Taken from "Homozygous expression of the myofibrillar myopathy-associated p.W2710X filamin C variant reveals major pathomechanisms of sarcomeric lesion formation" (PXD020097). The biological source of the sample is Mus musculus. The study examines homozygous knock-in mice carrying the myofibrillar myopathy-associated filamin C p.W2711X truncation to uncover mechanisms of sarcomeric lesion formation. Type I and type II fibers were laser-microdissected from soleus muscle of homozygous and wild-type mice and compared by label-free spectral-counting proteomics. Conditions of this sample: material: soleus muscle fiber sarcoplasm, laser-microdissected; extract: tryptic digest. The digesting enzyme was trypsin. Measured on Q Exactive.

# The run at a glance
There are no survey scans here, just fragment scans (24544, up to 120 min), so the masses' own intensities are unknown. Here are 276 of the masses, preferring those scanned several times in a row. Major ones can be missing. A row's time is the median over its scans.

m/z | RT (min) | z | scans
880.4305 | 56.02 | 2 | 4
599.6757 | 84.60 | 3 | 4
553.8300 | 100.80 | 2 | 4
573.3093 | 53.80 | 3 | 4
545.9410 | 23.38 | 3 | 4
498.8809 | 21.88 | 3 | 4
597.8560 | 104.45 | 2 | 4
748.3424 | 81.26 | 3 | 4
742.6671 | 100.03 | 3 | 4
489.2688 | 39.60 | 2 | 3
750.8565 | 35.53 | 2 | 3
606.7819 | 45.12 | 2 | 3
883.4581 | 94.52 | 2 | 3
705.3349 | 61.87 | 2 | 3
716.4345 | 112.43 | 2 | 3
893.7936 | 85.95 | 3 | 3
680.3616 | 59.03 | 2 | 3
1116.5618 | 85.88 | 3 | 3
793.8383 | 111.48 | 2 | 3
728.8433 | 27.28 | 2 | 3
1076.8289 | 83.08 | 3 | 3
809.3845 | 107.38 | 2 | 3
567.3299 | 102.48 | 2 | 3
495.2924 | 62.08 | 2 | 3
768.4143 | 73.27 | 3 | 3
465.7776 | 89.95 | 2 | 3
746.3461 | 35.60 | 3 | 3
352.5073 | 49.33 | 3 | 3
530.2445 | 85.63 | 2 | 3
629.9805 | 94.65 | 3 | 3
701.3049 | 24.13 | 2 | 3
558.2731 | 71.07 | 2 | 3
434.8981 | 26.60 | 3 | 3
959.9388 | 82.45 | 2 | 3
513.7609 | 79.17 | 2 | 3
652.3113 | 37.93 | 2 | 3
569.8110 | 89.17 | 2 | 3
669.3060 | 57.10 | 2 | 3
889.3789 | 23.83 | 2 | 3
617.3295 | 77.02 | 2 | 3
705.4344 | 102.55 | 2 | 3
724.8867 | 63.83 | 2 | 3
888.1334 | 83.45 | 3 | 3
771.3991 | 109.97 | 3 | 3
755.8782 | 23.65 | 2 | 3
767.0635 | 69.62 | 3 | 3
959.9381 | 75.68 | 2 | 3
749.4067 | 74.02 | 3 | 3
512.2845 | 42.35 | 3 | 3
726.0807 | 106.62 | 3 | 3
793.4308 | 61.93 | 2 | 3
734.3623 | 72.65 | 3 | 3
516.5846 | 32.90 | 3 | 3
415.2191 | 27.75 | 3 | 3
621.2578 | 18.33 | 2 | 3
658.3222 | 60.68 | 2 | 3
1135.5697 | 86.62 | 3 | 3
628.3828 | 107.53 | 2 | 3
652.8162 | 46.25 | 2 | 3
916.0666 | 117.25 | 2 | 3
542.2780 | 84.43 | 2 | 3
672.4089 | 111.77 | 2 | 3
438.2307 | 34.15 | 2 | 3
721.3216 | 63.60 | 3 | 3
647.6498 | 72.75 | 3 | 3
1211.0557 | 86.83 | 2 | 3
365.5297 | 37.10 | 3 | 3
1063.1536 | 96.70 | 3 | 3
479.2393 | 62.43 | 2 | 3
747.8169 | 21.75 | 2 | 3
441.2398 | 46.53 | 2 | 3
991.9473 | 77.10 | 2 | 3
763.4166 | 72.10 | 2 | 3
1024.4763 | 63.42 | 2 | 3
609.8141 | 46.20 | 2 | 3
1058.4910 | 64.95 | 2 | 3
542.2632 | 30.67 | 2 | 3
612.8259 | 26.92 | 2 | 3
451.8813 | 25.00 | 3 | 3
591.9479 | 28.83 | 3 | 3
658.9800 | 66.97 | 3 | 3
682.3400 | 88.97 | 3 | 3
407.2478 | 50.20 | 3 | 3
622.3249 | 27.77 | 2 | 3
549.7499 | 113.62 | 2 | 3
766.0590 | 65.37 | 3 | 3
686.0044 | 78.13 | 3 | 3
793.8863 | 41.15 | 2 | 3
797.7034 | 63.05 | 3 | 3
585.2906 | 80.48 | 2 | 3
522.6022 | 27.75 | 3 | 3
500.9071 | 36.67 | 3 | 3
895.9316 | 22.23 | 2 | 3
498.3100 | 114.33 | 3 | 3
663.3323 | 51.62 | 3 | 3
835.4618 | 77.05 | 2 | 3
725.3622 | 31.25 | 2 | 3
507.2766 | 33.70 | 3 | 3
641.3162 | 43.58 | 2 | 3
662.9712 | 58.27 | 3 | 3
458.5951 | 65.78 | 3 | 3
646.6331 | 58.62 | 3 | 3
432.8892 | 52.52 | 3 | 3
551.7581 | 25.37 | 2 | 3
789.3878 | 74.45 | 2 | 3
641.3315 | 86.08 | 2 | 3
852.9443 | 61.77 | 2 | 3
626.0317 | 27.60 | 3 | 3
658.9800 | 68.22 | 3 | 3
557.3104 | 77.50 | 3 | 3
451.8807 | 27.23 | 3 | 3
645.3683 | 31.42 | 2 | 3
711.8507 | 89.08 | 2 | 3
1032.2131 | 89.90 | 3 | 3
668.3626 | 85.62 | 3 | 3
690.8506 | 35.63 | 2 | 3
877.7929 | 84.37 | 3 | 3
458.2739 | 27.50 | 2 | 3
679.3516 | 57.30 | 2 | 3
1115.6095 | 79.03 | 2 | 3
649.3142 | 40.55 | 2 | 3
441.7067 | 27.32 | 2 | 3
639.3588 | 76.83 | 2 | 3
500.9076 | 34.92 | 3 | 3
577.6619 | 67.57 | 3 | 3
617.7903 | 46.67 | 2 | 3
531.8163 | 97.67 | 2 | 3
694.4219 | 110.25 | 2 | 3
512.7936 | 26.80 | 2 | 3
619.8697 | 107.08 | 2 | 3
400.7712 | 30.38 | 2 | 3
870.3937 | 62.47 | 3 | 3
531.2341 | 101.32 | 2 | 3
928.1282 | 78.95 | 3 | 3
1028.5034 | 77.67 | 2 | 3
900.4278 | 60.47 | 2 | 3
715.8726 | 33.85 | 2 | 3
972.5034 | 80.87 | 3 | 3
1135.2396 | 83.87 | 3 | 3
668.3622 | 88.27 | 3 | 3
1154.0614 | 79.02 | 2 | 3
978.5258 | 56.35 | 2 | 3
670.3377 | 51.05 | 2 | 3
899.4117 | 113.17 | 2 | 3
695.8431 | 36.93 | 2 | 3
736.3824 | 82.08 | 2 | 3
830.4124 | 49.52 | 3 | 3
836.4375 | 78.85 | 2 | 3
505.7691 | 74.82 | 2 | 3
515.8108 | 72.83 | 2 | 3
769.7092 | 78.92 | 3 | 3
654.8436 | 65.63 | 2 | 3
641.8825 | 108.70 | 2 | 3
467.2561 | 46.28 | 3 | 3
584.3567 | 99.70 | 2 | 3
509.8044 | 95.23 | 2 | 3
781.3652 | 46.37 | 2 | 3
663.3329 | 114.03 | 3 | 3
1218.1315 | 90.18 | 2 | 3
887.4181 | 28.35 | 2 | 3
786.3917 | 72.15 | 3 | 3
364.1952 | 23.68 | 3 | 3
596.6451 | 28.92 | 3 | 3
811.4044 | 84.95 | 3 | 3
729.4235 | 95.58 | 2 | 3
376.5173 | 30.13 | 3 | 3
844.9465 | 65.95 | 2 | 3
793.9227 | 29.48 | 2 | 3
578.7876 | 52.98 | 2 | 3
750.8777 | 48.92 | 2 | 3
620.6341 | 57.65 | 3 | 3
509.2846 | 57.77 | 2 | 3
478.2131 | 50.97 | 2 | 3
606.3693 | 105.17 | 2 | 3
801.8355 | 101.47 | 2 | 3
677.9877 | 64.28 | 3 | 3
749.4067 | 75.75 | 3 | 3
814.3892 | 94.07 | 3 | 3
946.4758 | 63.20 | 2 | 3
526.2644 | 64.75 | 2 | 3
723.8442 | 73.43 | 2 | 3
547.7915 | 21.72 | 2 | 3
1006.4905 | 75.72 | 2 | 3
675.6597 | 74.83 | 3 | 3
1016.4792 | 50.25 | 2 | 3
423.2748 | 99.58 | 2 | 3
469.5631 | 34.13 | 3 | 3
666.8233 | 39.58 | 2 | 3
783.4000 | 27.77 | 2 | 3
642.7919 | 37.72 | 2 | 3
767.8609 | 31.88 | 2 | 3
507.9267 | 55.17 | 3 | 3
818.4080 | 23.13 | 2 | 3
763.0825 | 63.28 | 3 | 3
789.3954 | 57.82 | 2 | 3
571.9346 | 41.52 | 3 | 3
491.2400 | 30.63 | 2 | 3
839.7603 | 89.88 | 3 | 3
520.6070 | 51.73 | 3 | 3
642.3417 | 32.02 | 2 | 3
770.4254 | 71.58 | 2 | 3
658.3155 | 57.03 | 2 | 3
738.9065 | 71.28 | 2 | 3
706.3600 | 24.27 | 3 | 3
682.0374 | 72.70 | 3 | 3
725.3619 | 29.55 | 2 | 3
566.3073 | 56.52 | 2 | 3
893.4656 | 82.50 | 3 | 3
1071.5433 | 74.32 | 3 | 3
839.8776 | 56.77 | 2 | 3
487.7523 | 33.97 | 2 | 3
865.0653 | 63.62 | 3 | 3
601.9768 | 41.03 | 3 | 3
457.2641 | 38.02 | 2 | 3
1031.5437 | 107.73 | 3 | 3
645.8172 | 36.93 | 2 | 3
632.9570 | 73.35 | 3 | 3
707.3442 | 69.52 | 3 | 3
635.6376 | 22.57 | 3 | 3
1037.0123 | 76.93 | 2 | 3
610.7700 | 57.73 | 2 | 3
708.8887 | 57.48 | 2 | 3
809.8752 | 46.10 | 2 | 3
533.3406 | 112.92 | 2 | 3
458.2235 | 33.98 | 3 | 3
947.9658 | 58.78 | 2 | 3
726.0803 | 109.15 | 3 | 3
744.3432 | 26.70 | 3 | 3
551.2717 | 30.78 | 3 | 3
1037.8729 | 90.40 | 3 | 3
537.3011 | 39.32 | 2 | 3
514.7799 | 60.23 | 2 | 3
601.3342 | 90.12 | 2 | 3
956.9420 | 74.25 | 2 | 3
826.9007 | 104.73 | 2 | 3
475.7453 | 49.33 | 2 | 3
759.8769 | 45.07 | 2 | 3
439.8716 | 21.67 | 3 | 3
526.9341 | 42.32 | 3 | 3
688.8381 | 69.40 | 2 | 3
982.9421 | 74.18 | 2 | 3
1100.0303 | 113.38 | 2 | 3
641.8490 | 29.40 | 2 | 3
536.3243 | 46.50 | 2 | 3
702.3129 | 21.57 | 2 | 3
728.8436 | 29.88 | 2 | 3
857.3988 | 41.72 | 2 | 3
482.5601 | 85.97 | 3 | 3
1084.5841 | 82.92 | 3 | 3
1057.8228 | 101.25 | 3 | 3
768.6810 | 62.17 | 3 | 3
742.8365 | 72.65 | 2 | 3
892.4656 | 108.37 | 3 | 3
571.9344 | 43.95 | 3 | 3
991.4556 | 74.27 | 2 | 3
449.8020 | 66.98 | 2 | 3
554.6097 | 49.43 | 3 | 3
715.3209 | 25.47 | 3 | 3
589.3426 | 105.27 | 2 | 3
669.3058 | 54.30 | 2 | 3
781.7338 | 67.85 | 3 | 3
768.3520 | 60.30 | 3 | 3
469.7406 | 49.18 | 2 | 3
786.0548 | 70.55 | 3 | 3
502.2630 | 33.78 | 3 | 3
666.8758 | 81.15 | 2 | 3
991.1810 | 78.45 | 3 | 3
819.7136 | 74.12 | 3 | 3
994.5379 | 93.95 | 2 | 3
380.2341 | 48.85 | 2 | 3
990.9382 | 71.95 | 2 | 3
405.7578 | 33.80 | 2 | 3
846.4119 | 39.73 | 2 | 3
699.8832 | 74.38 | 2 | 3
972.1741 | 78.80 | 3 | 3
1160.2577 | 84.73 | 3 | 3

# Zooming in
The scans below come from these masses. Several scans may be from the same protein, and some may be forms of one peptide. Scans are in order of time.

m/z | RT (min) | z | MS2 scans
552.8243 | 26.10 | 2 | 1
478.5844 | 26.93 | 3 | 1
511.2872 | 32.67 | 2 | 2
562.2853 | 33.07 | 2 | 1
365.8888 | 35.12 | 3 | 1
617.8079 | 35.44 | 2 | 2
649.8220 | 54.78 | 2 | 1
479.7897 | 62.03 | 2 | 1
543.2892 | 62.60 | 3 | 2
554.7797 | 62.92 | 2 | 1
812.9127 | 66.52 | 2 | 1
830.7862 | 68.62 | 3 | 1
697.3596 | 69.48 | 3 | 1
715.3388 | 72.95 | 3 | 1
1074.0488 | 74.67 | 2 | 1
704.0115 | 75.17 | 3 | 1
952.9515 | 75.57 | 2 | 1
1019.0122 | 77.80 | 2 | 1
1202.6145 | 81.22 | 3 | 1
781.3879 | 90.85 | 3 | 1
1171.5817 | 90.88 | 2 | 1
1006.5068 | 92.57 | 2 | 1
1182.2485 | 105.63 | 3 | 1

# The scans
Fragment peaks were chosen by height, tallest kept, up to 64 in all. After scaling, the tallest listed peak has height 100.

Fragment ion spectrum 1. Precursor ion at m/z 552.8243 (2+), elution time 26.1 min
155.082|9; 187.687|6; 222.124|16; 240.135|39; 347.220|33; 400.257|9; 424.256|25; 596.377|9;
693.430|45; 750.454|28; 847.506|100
Peptide call: EKPGPPVGPVK [firm]
From: Titin (Ttn, A2ASS6)
Explained peaks:
155.082|9 int PG; 187.687|6 none; 222.124|16 none; 240.135|39 b(2)-H2O; 347.220|33 y(7)²⁺; 400.257|9 y(4); 424.256|25 y(9)²⁺; 596.377|9 y(6);
693.430|45 y(7); 750.454|28 y(8); 847.506|100 y(9)

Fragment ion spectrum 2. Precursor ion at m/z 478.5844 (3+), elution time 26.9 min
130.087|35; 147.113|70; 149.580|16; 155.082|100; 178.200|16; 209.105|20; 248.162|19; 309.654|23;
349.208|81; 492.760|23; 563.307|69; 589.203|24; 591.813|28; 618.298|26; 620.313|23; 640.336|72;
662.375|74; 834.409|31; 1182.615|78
Peptide call: PGPPTNAHVVDTTK [firm]
From: Titin (Ttn, A2ASS6)
Explained peaks:
130.087|35 y(1)-NH3; 147.113|70 y(1); 149.580|16 none; 155.082|100 b(2); 178.200|16 none; 209.105|20 int AH; 248.162|19 y(2); 309.654|23 none;
349.208|81 y(3); 492.760|23 y(9)²⁺; 563.307|69 y(5); 589.203|24 none; 591.813|28 y(11)²⁺; 618.298|26 b(7)-NH3; 620.313|23 int PTNAHV; 640.336|72 y(12)²⁺;
662.375|74 y(6); 834.409|31 none; 1182.615|78 y(11)

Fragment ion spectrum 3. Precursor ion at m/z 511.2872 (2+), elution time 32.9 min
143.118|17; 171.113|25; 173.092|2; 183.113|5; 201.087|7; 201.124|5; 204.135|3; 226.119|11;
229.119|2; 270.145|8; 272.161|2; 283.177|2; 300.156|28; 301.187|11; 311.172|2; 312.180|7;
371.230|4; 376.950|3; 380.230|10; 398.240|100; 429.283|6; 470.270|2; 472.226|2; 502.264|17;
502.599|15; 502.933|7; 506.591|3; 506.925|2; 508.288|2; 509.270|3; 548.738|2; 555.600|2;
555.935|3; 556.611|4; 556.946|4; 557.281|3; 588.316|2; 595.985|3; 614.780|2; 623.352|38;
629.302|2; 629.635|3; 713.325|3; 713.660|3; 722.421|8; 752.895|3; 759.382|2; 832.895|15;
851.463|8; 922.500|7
Peptide call: VAEVPQPPGK [firm]
From: Titin (Ttn, A2ASS6)
Explained peaks:
143.118|17 a(2); 171.113|25 b(2); 173.092|2 int AE-CO; 183.113|5 none; 201.087|7 int AE; 201.124|5 int EV-CO; 204.135|3 y(2); 226.119|11 int PQ;
229.119|2 int EV; 270.145|8 none; 272.161|2 a(3); 283.177|2 y(3)-H2O; 300.156|28 b(3); 301.187|11 y(3); 311.172|2 none; 312.180|7 y(6)²⁺;
371.230|4 none; 376.950|3 none; 380.230|10 y(4)-H2O; 398.240|100 y(4); 429.283|6 none; 470.270|2 none; 472.226|2 none; 502.264|17 none;
502.599|15 none; 502.933|7 none; 506.591|3 none; 506.925|2 none; 508.288|2 none; 509.270|3 y(5)-NH3; 548.738|2 none; 555.600|2 none;
555.935|3 none; 556.611|4 none; 556.946|4 none; 557.281|3 none; 588.316|2 none; 595.985|3 none; 614.780|2 none; 623.352|38 y(6);
629.302|2 none; 629.635|3 none; 713.325|3 none; 713.660|3 none; 722.421|8 y(7); 752.895|3 none; 759.382|2 none; 832.895|15 none;
851.463|8 y(8); 922.500|7 y(9)

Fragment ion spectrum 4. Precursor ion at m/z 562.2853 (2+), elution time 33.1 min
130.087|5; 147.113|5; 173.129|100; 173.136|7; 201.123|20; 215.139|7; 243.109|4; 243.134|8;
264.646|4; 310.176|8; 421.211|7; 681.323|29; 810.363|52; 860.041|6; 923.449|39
Peptide call: SLIENQEYK [firm]
From: Titin (Ttn, A2ASS6)
Explained peaks:
130.087|5 y(1)-NH3; 147.113|5 y(1); 173.129|100 a(2); 173.136|7 none; 201.123|20 b(2); 215.139|7 int IE-CO; 243.109|4 int NQ; 243.134|8 int IE;
264.646|4 none; 310.176|8 y(2); 421.211|7 y(3)-H2O; 681.323|29 y(5); 810.363|52 y(6); 860.041|6 none; 923.449|39 y(7)

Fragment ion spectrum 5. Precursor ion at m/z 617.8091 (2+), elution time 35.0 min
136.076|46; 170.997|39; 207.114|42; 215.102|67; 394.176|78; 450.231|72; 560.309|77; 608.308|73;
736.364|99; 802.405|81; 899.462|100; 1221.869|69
Peptide call: VDANVQTLSC[+57.0215]K [good]
From: Titin (Ttn, A2ASS6)
Explained peaks:
136.076|46 none; 170.997|39 none; 207.114|42 none; 215.102|67 b(2); 394.176|78 y(3); 450.231|72 none; 560.309|77 none; 608.308|73 y(5);
736.364|99 y(6); 802.405|81 none; 899.462|100 none; 1221.869|69 none

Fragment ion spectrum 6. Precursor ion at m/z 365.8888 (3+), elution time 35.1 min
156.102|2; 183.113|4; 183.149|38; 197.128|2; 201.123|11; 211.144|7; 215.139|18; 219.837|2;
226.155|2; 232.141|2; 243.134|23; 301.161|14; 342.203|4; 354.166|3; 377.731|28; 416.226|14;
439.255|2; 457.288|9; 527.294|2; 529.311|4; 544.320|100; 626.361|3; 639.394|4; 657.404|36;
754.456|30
Peptide call: IEVPISGRPK [firm]
From: Titin (Ttn, A2ASS6)
Explained peaks:
156.102|2 none; 183.113|4 int IS-H2O; 183.149|38 int PI-CO; 197.128|2 int VP; 201.123|11 int IS; 211.144|7 int PI; 215.139|18 a(2); 219.837|2 none;
226.155|2 y(2)-H2O; 232.141|2 none; 243.134|23 b(2); 301.161|14 int SGR; 342.203|4 b(3); 354.166|3 none; 377.731|28 y(7)²⁺; 416.226|14 none;
439.255|2 b(4); 457.288|9 y(4); 527.294|2 y(5)-NH3; 529.311|4 none; 544.320|100 y(5); 626.361|3 none; 639.394|4 y(6)-H2O; 657.404|36 y(6);
754.456|30 y(7)

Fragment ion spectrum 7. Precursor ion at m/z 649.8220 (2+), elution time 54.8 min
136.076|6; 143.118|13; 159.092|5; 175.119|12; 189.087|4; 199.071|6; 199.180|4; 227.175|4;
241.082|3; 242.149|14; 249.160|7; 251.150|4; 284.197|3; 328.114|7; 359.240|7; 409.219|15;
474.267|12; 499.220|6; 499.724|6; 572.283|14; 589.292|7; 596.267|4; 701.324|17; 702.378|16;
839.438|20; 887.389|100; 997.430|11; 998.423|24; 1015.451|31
Peptide call: GLIQGEEYSFR [firm]
From: Titin (Ttn, A2ASS6)
Explained peaks:
136.076|6 Y immonium; 143.118|13 a(2); 159.092|5 none; 175.119|12 y(1); 189.087|4 none; 199.071|6 none; 199.180|4 int LI-CO; 227.175|4 int LI;
241.082|3 none; 242.149|14 int IQ; 249.160|7 none; 251.150|4 none; 284.197|3 b(3); 328.114|7 none; 359.240|7 none; 409.219|15 y(3);
474.267|12 none; 499.220|6 y(8)-H2O²⁺; 499.724|6 y(8)-H2O²⁺+i; 572.283|14 y(4); 589.292|7 none; 596.267|4 none; 701.324|17 y(5); 702.378|16 none;
839.438|20 none; 887.389|100 y(7); 997.430|11 y(8)-H2O; 998.423|24 y(8)-NH3; 1015.451|31 y(8)

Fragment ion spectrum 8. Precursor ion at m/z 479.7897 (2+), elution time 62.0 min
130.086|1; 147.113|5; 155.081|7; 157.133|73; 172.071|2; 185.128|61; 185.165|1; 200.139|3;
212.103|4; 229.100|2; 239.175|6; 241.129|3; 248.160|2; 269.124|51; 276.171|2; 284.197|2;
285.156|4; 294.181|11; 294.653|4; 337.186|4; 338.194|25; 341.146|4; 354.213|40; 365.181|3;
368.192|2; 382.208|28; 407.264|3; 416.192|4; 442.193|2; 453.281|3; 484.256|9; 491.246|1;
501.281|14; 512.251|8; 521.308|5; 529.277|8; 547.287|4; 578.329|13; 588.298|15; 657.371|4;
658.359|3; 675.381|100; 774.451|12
Peptide call: ALVPGNIFK [firm]
From: Titin (Ttn, A2ASS6)
Explained peaks:
130.086|1 y(1)-NH3; 147.113|5 y(1); 155.081|7 int PG; 157.133|73 a(2); 172.071|2 int GN; 185.128|61 b(2); 185.165|1 none; 200.139|3 none;
212.103|4 none; 229.100|2 none; 239.175|6 none; 241.129|3 none; 248.160|2 none; 269.124|51 int PGN; 276.171|2 y(2)-H2O; 284.197|2 b(3);
285.156|4 int GNI; 294.181|11 y(2); 294.653|4 none; 337.186|4 none; 338.194|25 y(6)²⁺; 341.146|4 none; 354.213|40 none; 365.181|3 none;
368.192|2 int VPGN; 382.208|28 int PGNI; 407.264|3 y(3); 416.192|4 none; 442.193|2 none; 453.281|3 none; 484.256|9 none; 491.246|1 none;
501.281|14 none; 512.251|8 none; 521.308|5 y(4); 529.277|8 int PGNIF; 547.287|4 none; 578.329|13 y(5); 588.298|15 none; 657.371|4 none;
658.359|3 y(6)-NH3; 675.381|100 y(6); 774.451|12 y(7)

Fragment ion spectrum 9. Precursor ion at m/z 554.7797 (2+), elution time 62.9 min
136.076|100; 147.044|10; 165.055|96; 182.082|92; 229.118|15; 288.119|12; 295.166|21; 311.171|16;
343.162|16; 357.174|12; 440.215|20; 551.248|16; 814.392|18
Peptide call: VENLTEGAIY [good]
From: Titin (Ttn, A2ASS6)
Explained peaks:
136.076|100 Y immonium; 147.044|10 none; 165.055|96 none; 182.082|92 y(1); 229.118|15 b(2); 288.119|12 int TEG; 295.166|21 y(2); 311.171|16 none;
343.162|16 b(3); 357.174|12 none; 440.215|20 none; 551.248|16 none; 814.392|18 b(8)

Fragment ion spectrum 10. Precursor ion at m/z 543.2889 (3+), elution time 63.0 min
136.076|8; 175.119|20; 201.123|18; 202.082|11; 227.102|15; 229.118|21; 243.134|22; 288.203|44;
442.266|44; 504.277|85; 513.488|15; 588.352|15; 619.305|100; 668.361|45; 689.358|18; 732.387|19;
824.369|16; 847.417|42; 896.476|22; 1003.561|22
Peptide call: KLEAPELDLDSELR [firm]
From: Titin (Ttn, A2ASS6)
Explained peaks:
136.076|8 none; 175.119|20 y(1); 201.123|18 int LD-CO; 202.082|11 none; 227.102|15 int PE; 229.118|21 int LD; 243.134|22 int LE; 288.203|44 y(2);
442.266|44 b(4); 504.277|85 y(4); 513.488|15 none; 588.352|15 none; 619.305|100 y(5); 668.361|45 b(6); 689.358|18 none; 732.387|19 y(6);
824.369|16 none; 847.417|42 y(7); 896.476|22 b(8); 1003.561|22 none

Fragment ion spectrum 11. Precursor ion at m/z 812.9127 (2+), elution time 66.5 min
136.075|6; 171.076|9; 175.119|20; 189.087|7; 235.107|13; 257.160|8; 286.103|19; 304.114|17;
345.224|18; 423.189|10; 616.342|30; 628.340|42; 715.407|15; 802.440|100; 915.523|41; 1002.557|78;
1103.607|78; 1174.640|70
Peptide call: STDFATSLSVK[+27.9949]DAVR [good]
From: Titin (Ttn, A2ASS6)
Explained peaks:
136.075|6 none; 171.076|9 b(2)-H2O; 175.119|20 y(1); 189.087|7 b(2); 235.107|13 none; 257.160|8 y(2)-NH3; 286.103|19 b(3)-H2O; 304.114|17 b(3);
345.224|18 y(3); 423.189|10 none; 616.342|30 y(5); 628.340|42 none; 715.407|15 y(6); 802.440|100 y(7); 915.523|41 y(8); 1002.557|78 y(9);
1103.607|78 y(10); 1174.640|70 y(11)

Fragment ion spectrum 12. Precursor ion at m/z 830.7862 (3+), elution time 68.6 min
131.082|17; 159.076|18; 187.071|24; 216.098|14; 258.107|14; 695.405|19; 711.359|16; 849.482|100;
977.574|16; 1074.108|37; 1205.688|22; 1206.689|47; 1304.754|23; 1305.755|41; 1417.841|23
Peptide call: SAGEATETLNVIVLDKPGPPTGPVK [good]
From: Titin (Ttn, A2ASS6)
Explained peaks:
131.082|17 a(2); 159.076|18 b(2); 187.071|24 int GE; 216.098|14 b(3); 258.107|14 int AGE; 695.405|19 y(7); 711.359|16 none; 849.482|100 y(9);
977.574|16 y(10); 1074.108|37 none; 1205.688|22 y(12); 1206.689|47 none; 1304.754|23 y(13); 1305.755|41 none; 1417.841|23 y(14)

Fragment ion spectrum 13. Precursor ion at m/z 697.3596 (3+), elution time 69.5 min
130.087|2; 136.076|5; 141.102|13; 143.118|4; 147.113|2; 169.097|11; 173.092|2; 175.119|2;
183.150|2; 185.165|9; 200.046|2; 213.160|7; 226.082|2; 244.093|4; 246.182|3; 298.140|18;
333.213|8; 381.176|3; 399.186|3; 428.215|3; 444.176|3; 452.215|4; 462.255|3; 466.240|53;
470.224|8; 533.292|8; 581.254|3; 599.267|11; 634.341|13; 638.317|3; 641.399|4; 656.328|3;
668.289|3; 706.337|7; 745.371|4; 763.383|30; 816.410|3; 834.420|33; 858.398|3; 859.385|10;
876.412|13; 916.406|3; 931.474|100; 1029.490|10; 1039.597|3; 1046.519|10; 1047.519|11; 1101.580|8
Peptide call: VLAENEYGIGLPAETAESVK [firm]
From: Titin (Ttn, A2ASS6)
Explained peaks:
130.087|2 y(1)-NH3; 136.076|5 Y immonium; 141.102|13 int PA-CO; 143.118|4 none; 147.113|2 y(1); 169.097|11 int PA; 173.092|2 int TA; 175.119|2 none;
183.150|2 none; 185.165|9 a(2); 200.046|2 none; 213.160|7 b(2); 226.082|2 int EN-H2O; 244.093|4 int EN; 246.182|3 y(2); 298.140|18 int PAE;
333.213|8 y(3); 381.176|3 none; 399.186|3 int PAET; 428.215|3 int LAEN; 444.176|3 int AENE; 452.215|4 none; 462.255|3 y(4); 466.240|53 y(9)²⁺;
470.224|8 int PAETA; 533.292|8 y(5); 581.254|3 none; 599.267|11 int PAETAE; 634.341|13 y(6); 638.317|3 b(6)-H2O; 641.399|4 none; 656.328|3 b(6);
668.289|3 none; 706.337|7 none; 745.371|4 y(7)-H2O; 763.383|30 y(7); 816.410|3 y(8)-H2O; 834.420|33 y(8); 858.398|3 b(8)-H2O; 859.385|10 b(8)-NH3;
876.412|13 b(8); 916.406|3 none; 931.474|100 y(9); 1029.490|10 b(10)-NH3; 1039.597|3 none; 1046.519|10 b(10); 1047.519|11 b(10)+i; 1101.580|8 y(11)

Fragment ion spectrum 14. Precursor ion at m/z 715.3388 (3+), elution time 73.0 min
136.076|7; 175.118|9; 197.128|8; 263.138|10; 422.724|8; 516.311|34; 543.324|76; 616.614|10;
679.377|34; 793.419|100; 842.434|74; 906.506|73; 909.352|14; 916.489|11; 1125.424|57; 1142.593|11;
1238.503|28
Peptide call: WGHPDSDGGSEIINYIVER [good]
From: Titin (Ttn, A2ASS6)
Explained peaks:
136.076|7 Y immonium; 175.118|9 y(1); 197.128|8 none; 263.138|10 none; 422.724|8 none; 516.311|34 y(4); 543.324|76 none; 616.614|10 none;
679.377|34 y(5); 793.419|100 y(6); 842.434|74 none; 906.506|73 y(7); 909.352|14 b(9); 916.489|11 none; 1125.424|57 b(11); 1142.593|11 none;
1238.503|28 b(12)

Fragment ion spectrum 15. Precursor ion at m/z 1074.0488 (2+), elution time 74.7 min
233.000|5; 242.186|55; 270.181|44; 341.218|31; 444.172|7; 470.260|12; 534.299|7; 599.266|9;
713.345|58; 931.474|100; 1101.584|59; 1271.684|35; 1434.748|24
Peptide call: [+57.0215]-VLAENEYGIGLPAETAESVK [tentative]
From: Titin (Ttn, A2ASS6), if the peptide is right
Explained peaks:
233.000|5 none; 242.186|55 a(2); 270.181|44 b(2); 341.218|31 b(3); 444.172|7 int AENE; 470.260|12 b(4); 534.299|7 none; 599.266|9 int PAETAE;
713.345|58 b(6); 931.474|100 y(9); 1101.584|59 y(11); 1271.684|35 y(13); 1434.748|24 y(14)

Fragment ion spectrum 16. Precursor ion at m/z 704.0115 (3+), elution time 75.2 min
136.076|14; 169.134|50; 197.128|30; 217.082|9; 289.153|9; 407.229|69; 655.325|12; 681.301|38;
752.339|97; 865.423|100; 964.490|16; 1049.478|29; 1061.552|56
Peptide call: YGIGEALESEPVIAC[+57.0215]NPYK [good]
From: Titin (Ttn, A2ASS6)
Explained peaks:
136.076|14 Y immonium; 169.134|50 int PV-CO; 197.128|30 int PV; 217.082|9 int ES; 289.153|9 none; 407.229|69 y(3); 655.325|12 int PVIAC[+57.0215]N; 681.301|38 y(5);
752.339|97 y(6); 865.423|100 y(7); 964.490|16 y(8); 1049.478|29 b(10); 1061.552|56 y(9)

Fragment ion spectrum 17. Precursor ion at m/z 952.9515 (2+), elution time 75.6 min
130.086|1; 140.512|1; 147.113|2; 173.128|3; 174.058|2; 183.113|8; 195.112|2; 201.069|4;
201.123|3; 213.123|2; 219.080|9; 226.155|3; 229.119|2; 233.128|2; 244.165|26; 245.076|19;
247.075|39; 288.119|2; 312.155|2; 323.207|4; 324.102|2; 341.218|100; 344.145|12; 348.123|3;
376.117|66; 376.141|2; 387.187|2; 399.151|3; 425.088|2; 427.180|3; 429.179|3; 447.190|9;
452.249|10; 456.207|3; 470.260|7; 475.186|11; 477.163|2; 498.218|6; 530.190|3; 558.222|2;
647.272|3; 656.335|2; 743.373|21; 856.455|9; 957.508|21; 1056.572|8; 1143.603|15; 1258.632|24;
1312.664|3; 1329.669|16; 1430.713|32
Peptide call: MDEVTADSVTLSWEPPK [firm]
From: Titin (Ttn, A2ASS6)
Explained peaks:
130.086|1 y(1)-NH3; 140.512|1 none; 147.113|2 y(1); 173.128|3 int VT-CO; 174.058|2 none; 183.113|8 int VT-H2O; 195.112|2 int PP; 201.069|4 none;
201.123|3 int VT; 213.123|2 none; 219.080|9 a(2); 226.155|3 y(2)-H2O; 229.119|2 int EV; 233.128|2 none; 244.165|26 y(2); 245.076|19 int DE;
247.075|39 b(2); 288.119|2 int TAD; 312.155|2 none; 323.207|4 y(3)-H2O; 324.102|2 none; 341.218|100 y(3); 344.145|12 int DEV; 348.123|3 a(3);
376.117|66 b(3); 376.141|2 none; 387.187|2 int VTAD; 399.151|3 none; 425.088|2 none; 427.180|3 none; 429.179|3 none; 447.190|9 a(4);
452.249|10 y(4)-H2O; 456.207|3 none; 470.260|7 y(4); 475.186|11 b(4); 477.163|2 none; 498.218|6 none; 530.190|3 none; 558.222|2 b(5)-H2O;
647.272|3 b(6); 656.335|2 y(5); 743.373|21 y(6); 856.455|9 y(7); 957.508|21 y(8); 1056.572|8 y(9); 1143.603|15 y(10); 1258.632|24 y(11);
1312.664|3 none; 1329.669|16 y(12); 1430.713|32 y(13)

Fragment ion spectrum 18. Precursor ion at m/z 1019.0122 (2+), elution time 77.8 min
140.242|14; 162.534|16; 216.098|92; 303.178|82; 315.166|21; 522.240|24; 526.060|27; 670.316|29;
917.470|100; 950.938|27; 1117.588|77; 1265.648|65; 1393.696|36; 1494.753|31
Peptide call: TNVVETEFTVTGLVEDQR [good]
From: Titin (Ttn, A2ASS6)
Explained peaks:
140.242|14 none; 162.534|16 none; 216.098|92 b(2); 303.178|82 y(2); 315.166|21 b(3); 522.240|24 none; 526.060|27 none; 670.316|29 none;
917.470|100 y(8); 950.938|27 none; 1117.588|77 y(10); 1265.648|65 none; 1393.696|36 y(12); 1494.753|31 y(13)

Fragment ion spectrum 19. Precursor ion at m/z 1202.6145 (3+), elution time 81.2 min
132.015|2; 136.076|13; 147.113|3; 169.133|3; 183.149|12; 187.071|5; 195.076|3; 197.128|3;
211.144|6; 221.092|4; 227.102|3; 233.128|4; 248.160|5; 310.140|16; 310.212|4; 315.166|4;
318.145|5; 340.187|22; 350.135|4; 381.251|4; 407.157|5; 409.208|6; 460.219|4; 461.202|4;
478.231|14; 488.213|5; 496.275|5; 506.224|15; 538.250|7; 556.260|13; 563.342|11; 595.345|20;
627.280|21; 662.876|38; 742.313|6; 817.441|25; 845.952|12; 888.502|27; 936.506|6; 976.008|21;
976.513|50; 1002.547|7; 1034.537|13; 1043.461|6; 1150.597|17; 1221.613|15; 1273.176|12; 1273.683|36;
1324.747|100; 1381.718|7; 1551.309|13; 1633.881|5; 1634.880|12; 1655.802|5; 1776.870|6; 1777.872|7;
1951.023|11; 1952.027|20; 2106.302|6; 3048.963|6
Peptide call: YGVGEPLESEPVLAVDPYGPPDPPKNPEVTTITK [good]
From: Titin (Ttn, A2ASS6)
Explained peaks:
132.015|2 none; 136.076|13 Y immonium; 147.113|3 y(1); 169.133|3 int PV-CO; 183.149|12 int PL-CO; 187.071|5 int GE; 195.076|3 none; 197.128|3 int PV;
211.144|6 int PL; 221.092|4 b(2); 227.102|3 int EP; 233.128|4 none; 248.160|5 y(2); 310.140|16 int PPD; 310.212|4 int PVL; 315.166|4 none;
318.145|5 int PYG; 340.187|22 int EPL; 350.135|4 none; 381.251|4 int PVLA; 407.157|5 none; 409.208|6 none; 460.219|4 none; 461.202|4 none;
478.231|14 a(5); 488.213|5 b(5)-H2O; 496.275|5 none; 506.224|15 b(5); 538.250|7 none; 556.260|13 int PLESE; 563.342|11 y(5); 595.345|20 int PVLAVD;
627.280|21 int PYGPPD; 662.876|38 y(12)²⁺; 742.313|6 none; 817.441|25 y(15)²⁺; 845.952|12 y(16)²⁺; 888.502|27 y(8); 936.506|6 none; 976.008|21 y(18)²⁺;
976.513|50 none; 1002.547|7 y(9); 1034.537|13 none; 1043.461|6 b(10)-H2O; 1150.597|17 none; 1221.613|15 none; 1273.176|12 y(24)²⁺; 1273.683|36 y(24)²⁺+i;
1324.747|100 y(12); 1381.718|7 none; 1551.309|13 none; 1633.881|5 y(15); 1634.880|12 none; 1655.802|5 b(16); 1776.870|6 none; 1777.872|7 none;
1951.023|11 y(18); 1952.027|20 y(18)+i; 2106.302|6 none; 3048.963|6 none

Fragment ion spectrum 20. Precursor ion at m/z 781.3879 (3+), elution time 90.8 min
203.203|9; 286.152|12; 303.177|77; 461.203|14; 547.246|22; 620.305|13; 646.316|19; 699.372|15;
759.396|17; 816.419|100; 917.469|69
Compared with scan 18, this peptide measures about 305.13 Da heavier. Shared peaks include scan 18's y(2) and y(8). Shifted by that mass: that scan's b(3) to 620.305 (b(6) here).
Peptide call: ASFTNVVETEFTVTGLVEDQR [good]
From: Titin (Ttn, A2ASS6)
Explained peaks:
203.203|9 none; 286.152|12 y(2)-NH3; 303.177|77 y(2); 461.203|14 none; 547.246|22 y(4); 620.305|13 b(6); 646.316|19 y(5); 699.372|15 none;
759.396|17 y(6); 816.419|100 y(7); 917.469|69 y(8)

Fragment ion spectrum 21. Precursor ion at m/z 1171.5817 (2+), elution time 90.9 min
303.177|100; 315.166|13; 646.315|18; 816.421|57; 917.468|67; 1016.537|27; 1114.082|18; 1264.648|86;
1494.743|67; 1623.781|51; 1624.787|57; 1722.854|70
The same neutral mass as scan 20, at another charge and at about the same time. Shared peaks include that scan's y(2), y(5), y(7) and y(8).
Peptide call: ASFTNVVETEFTVTGLVEDQR [good]
From: Titin (Ttn, A2ASS6)
Explained peaks:
303.177|100 y(2); 315.166|13 int TNV; 646.315|18 y(5); 816.421|57 y(7); 917.468|67 y(8); 1016.537|27 y(9); 1114.082|18 none; 1264.648|86 y(11);
1494.743|67 y(13); 1623.781|51 y(14); 1624.787|57 y(14)+i; 1722.854|70 y(15)

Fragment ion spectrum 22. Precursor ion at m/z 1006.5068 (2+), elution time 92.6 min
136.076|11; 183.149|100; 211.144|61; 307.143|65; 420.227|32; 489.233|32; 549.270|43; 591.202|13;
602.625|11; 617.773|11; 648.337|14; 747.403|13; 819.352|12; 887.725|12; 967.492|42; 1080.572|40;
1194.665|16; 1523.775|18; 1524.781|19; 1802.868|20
Peptide call: PIYDGGSEILGYVVEIC[+57.0215]K [firm]
From: Titin (Ttn, A2ASS6)
Explained peaks:
136.076|11 Y immonium; 183.149|100 a(2); 211.144|61 b(2); 307.143|65 y(2); 420.227|32 y(3); 489.233|32 b(4); 549.270|43 y(4); 591.202|13 none;
602.625|11 none; 617.773|11 none; 648.337|14 y(5); 747.403|13 y(6); 819.352|12 b(8); 887.725|12 none; 967.492|42 y(8); 1080.572|40 y(9);
1194.665|16 none; 1523.775|18 y(14); 1524.781|19 y(14)+i; 1802.868|20 none

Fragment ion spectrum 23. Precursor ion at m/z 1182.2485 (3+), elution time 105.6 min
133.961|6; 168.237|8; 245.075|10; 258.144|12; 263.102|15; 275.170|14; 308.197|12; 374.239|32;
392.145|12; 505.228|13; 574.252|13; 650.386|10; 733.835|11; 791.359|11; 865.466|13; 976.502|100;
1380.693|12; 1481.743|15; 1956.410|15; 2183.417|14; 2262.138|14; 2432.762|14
Peptide call: FDEISAESITLSWNPPLYTGGC[+57.0215]QITNYIVQK [good]
From: Titin (Ttn, A2ASS6)
Explained peaks:
133.961|6 none; 168.237|8 none; 245.075|10 int DE; 258.144|12 y(2)-NH3; 263.102|15 b(2); 275.170|14 y(2); 308.197|12 int PPL; 374.239|32 y(3);
392.145|12 b(3); 505.228|13 b(4); 574.252|13 b(5)-H2O; 650.386|10 y(5); 733.835|11 none; 791.359|11 none; 865.466|13 none; 976.502|100 y(17)²⁺;
1380.693|12 y(12); 1481.743|15 y(13); 1956.410|15 none; 2183.417|14 none; 2262.138|14 none; 2432.762|14 none

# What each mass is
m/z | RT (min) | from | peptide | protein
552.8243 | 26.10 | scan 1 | EKPGPPVGPVK | Ttn
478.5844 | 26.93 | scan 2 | PGPPTNAHVVDTTK | Ttn
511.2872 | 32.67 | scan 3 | VAEVPQPPGK | Ttn
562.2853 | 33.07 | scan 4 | SLIENQEYK | Ttn
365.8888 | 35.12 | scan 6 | IEVPISGRPK | Ttn
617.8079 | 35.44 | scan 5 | VDANVQTLSC[+57.0215]K | Ttn
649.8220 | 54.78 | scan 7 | GLIQGEEYSFR | Ttn
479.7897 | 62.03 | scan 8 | ALVPGNIFK | Ttn
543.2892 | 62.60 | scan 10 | KLEAPELDLDSELR | Ttn
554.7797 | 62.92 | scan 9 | VENLTEGAIY | Ttn
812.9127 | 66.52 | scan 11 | STDFATSLSVK[+27.9949]DAVR | Ttn
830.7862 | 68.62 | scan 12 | SAGEATETLNVIVLDKPGPPTGPVK | Ttn
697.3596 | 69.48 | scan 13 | VLAENEYGIGLPAETAESVK | Ttn
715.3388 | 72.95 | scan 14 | WGHPDSDGGSEIINYIVER | Ttn
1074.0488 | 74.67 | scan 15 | [+57.0215]-VLAENEYGIGLPAETAESVK (only a guess) | Ttn, if the peptide is right
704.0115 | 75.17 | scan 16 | YGIGEALESEPVIAC[+57.0215]NPYK | Ttn
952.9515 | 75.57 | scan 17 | MDEVTADSVTLSWEPPK | Ttn
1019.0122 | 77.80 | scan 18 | TNVVETEFTVTGLVEDQR | Ttn
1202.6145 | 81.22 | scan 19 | YGVGEPLESEPVLAVDPYGPPDPPKNPEVTTITK | Ttn
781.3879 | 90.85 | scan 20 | ASFTNVVETEFTVTGLVEDQR | Ttn
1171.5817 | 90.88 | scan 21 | ASFTNVVETEFTVTGLVEDQR | Ttn
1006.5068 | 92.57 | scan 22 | PIYDGGSEILGYVVEIC[+57.0215]K | Ttn
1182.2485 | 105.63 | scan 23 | FDEISAESITLSWNPPLYTGGC[+57.0215]QITNYIVQK | Ttn

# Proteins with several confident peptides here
- Scans 1, 2, 3, 4, 5, 6, 7, 8, 9, 10, 11, 12, 13, 14, 16, 17, 18, 19, 20, 21, 22 and 23: 21 peptides of Titin (Ttn, A2ASS6). These scans cover residues 23100-23108, 23424-23457, 23464-23482, 23609-23617, 23814-23833, 23899-23909, 24014-24055, 24383-24397, 24476-24486, 24916-24925, 25038-25047, 25121-25151, 25709-25722, 25732-25749, 25807-25820, 25965-25974, 26192-26202, 26441-26461 and 26671-26689 of its 35213 residues. Scan 15 may belong here too.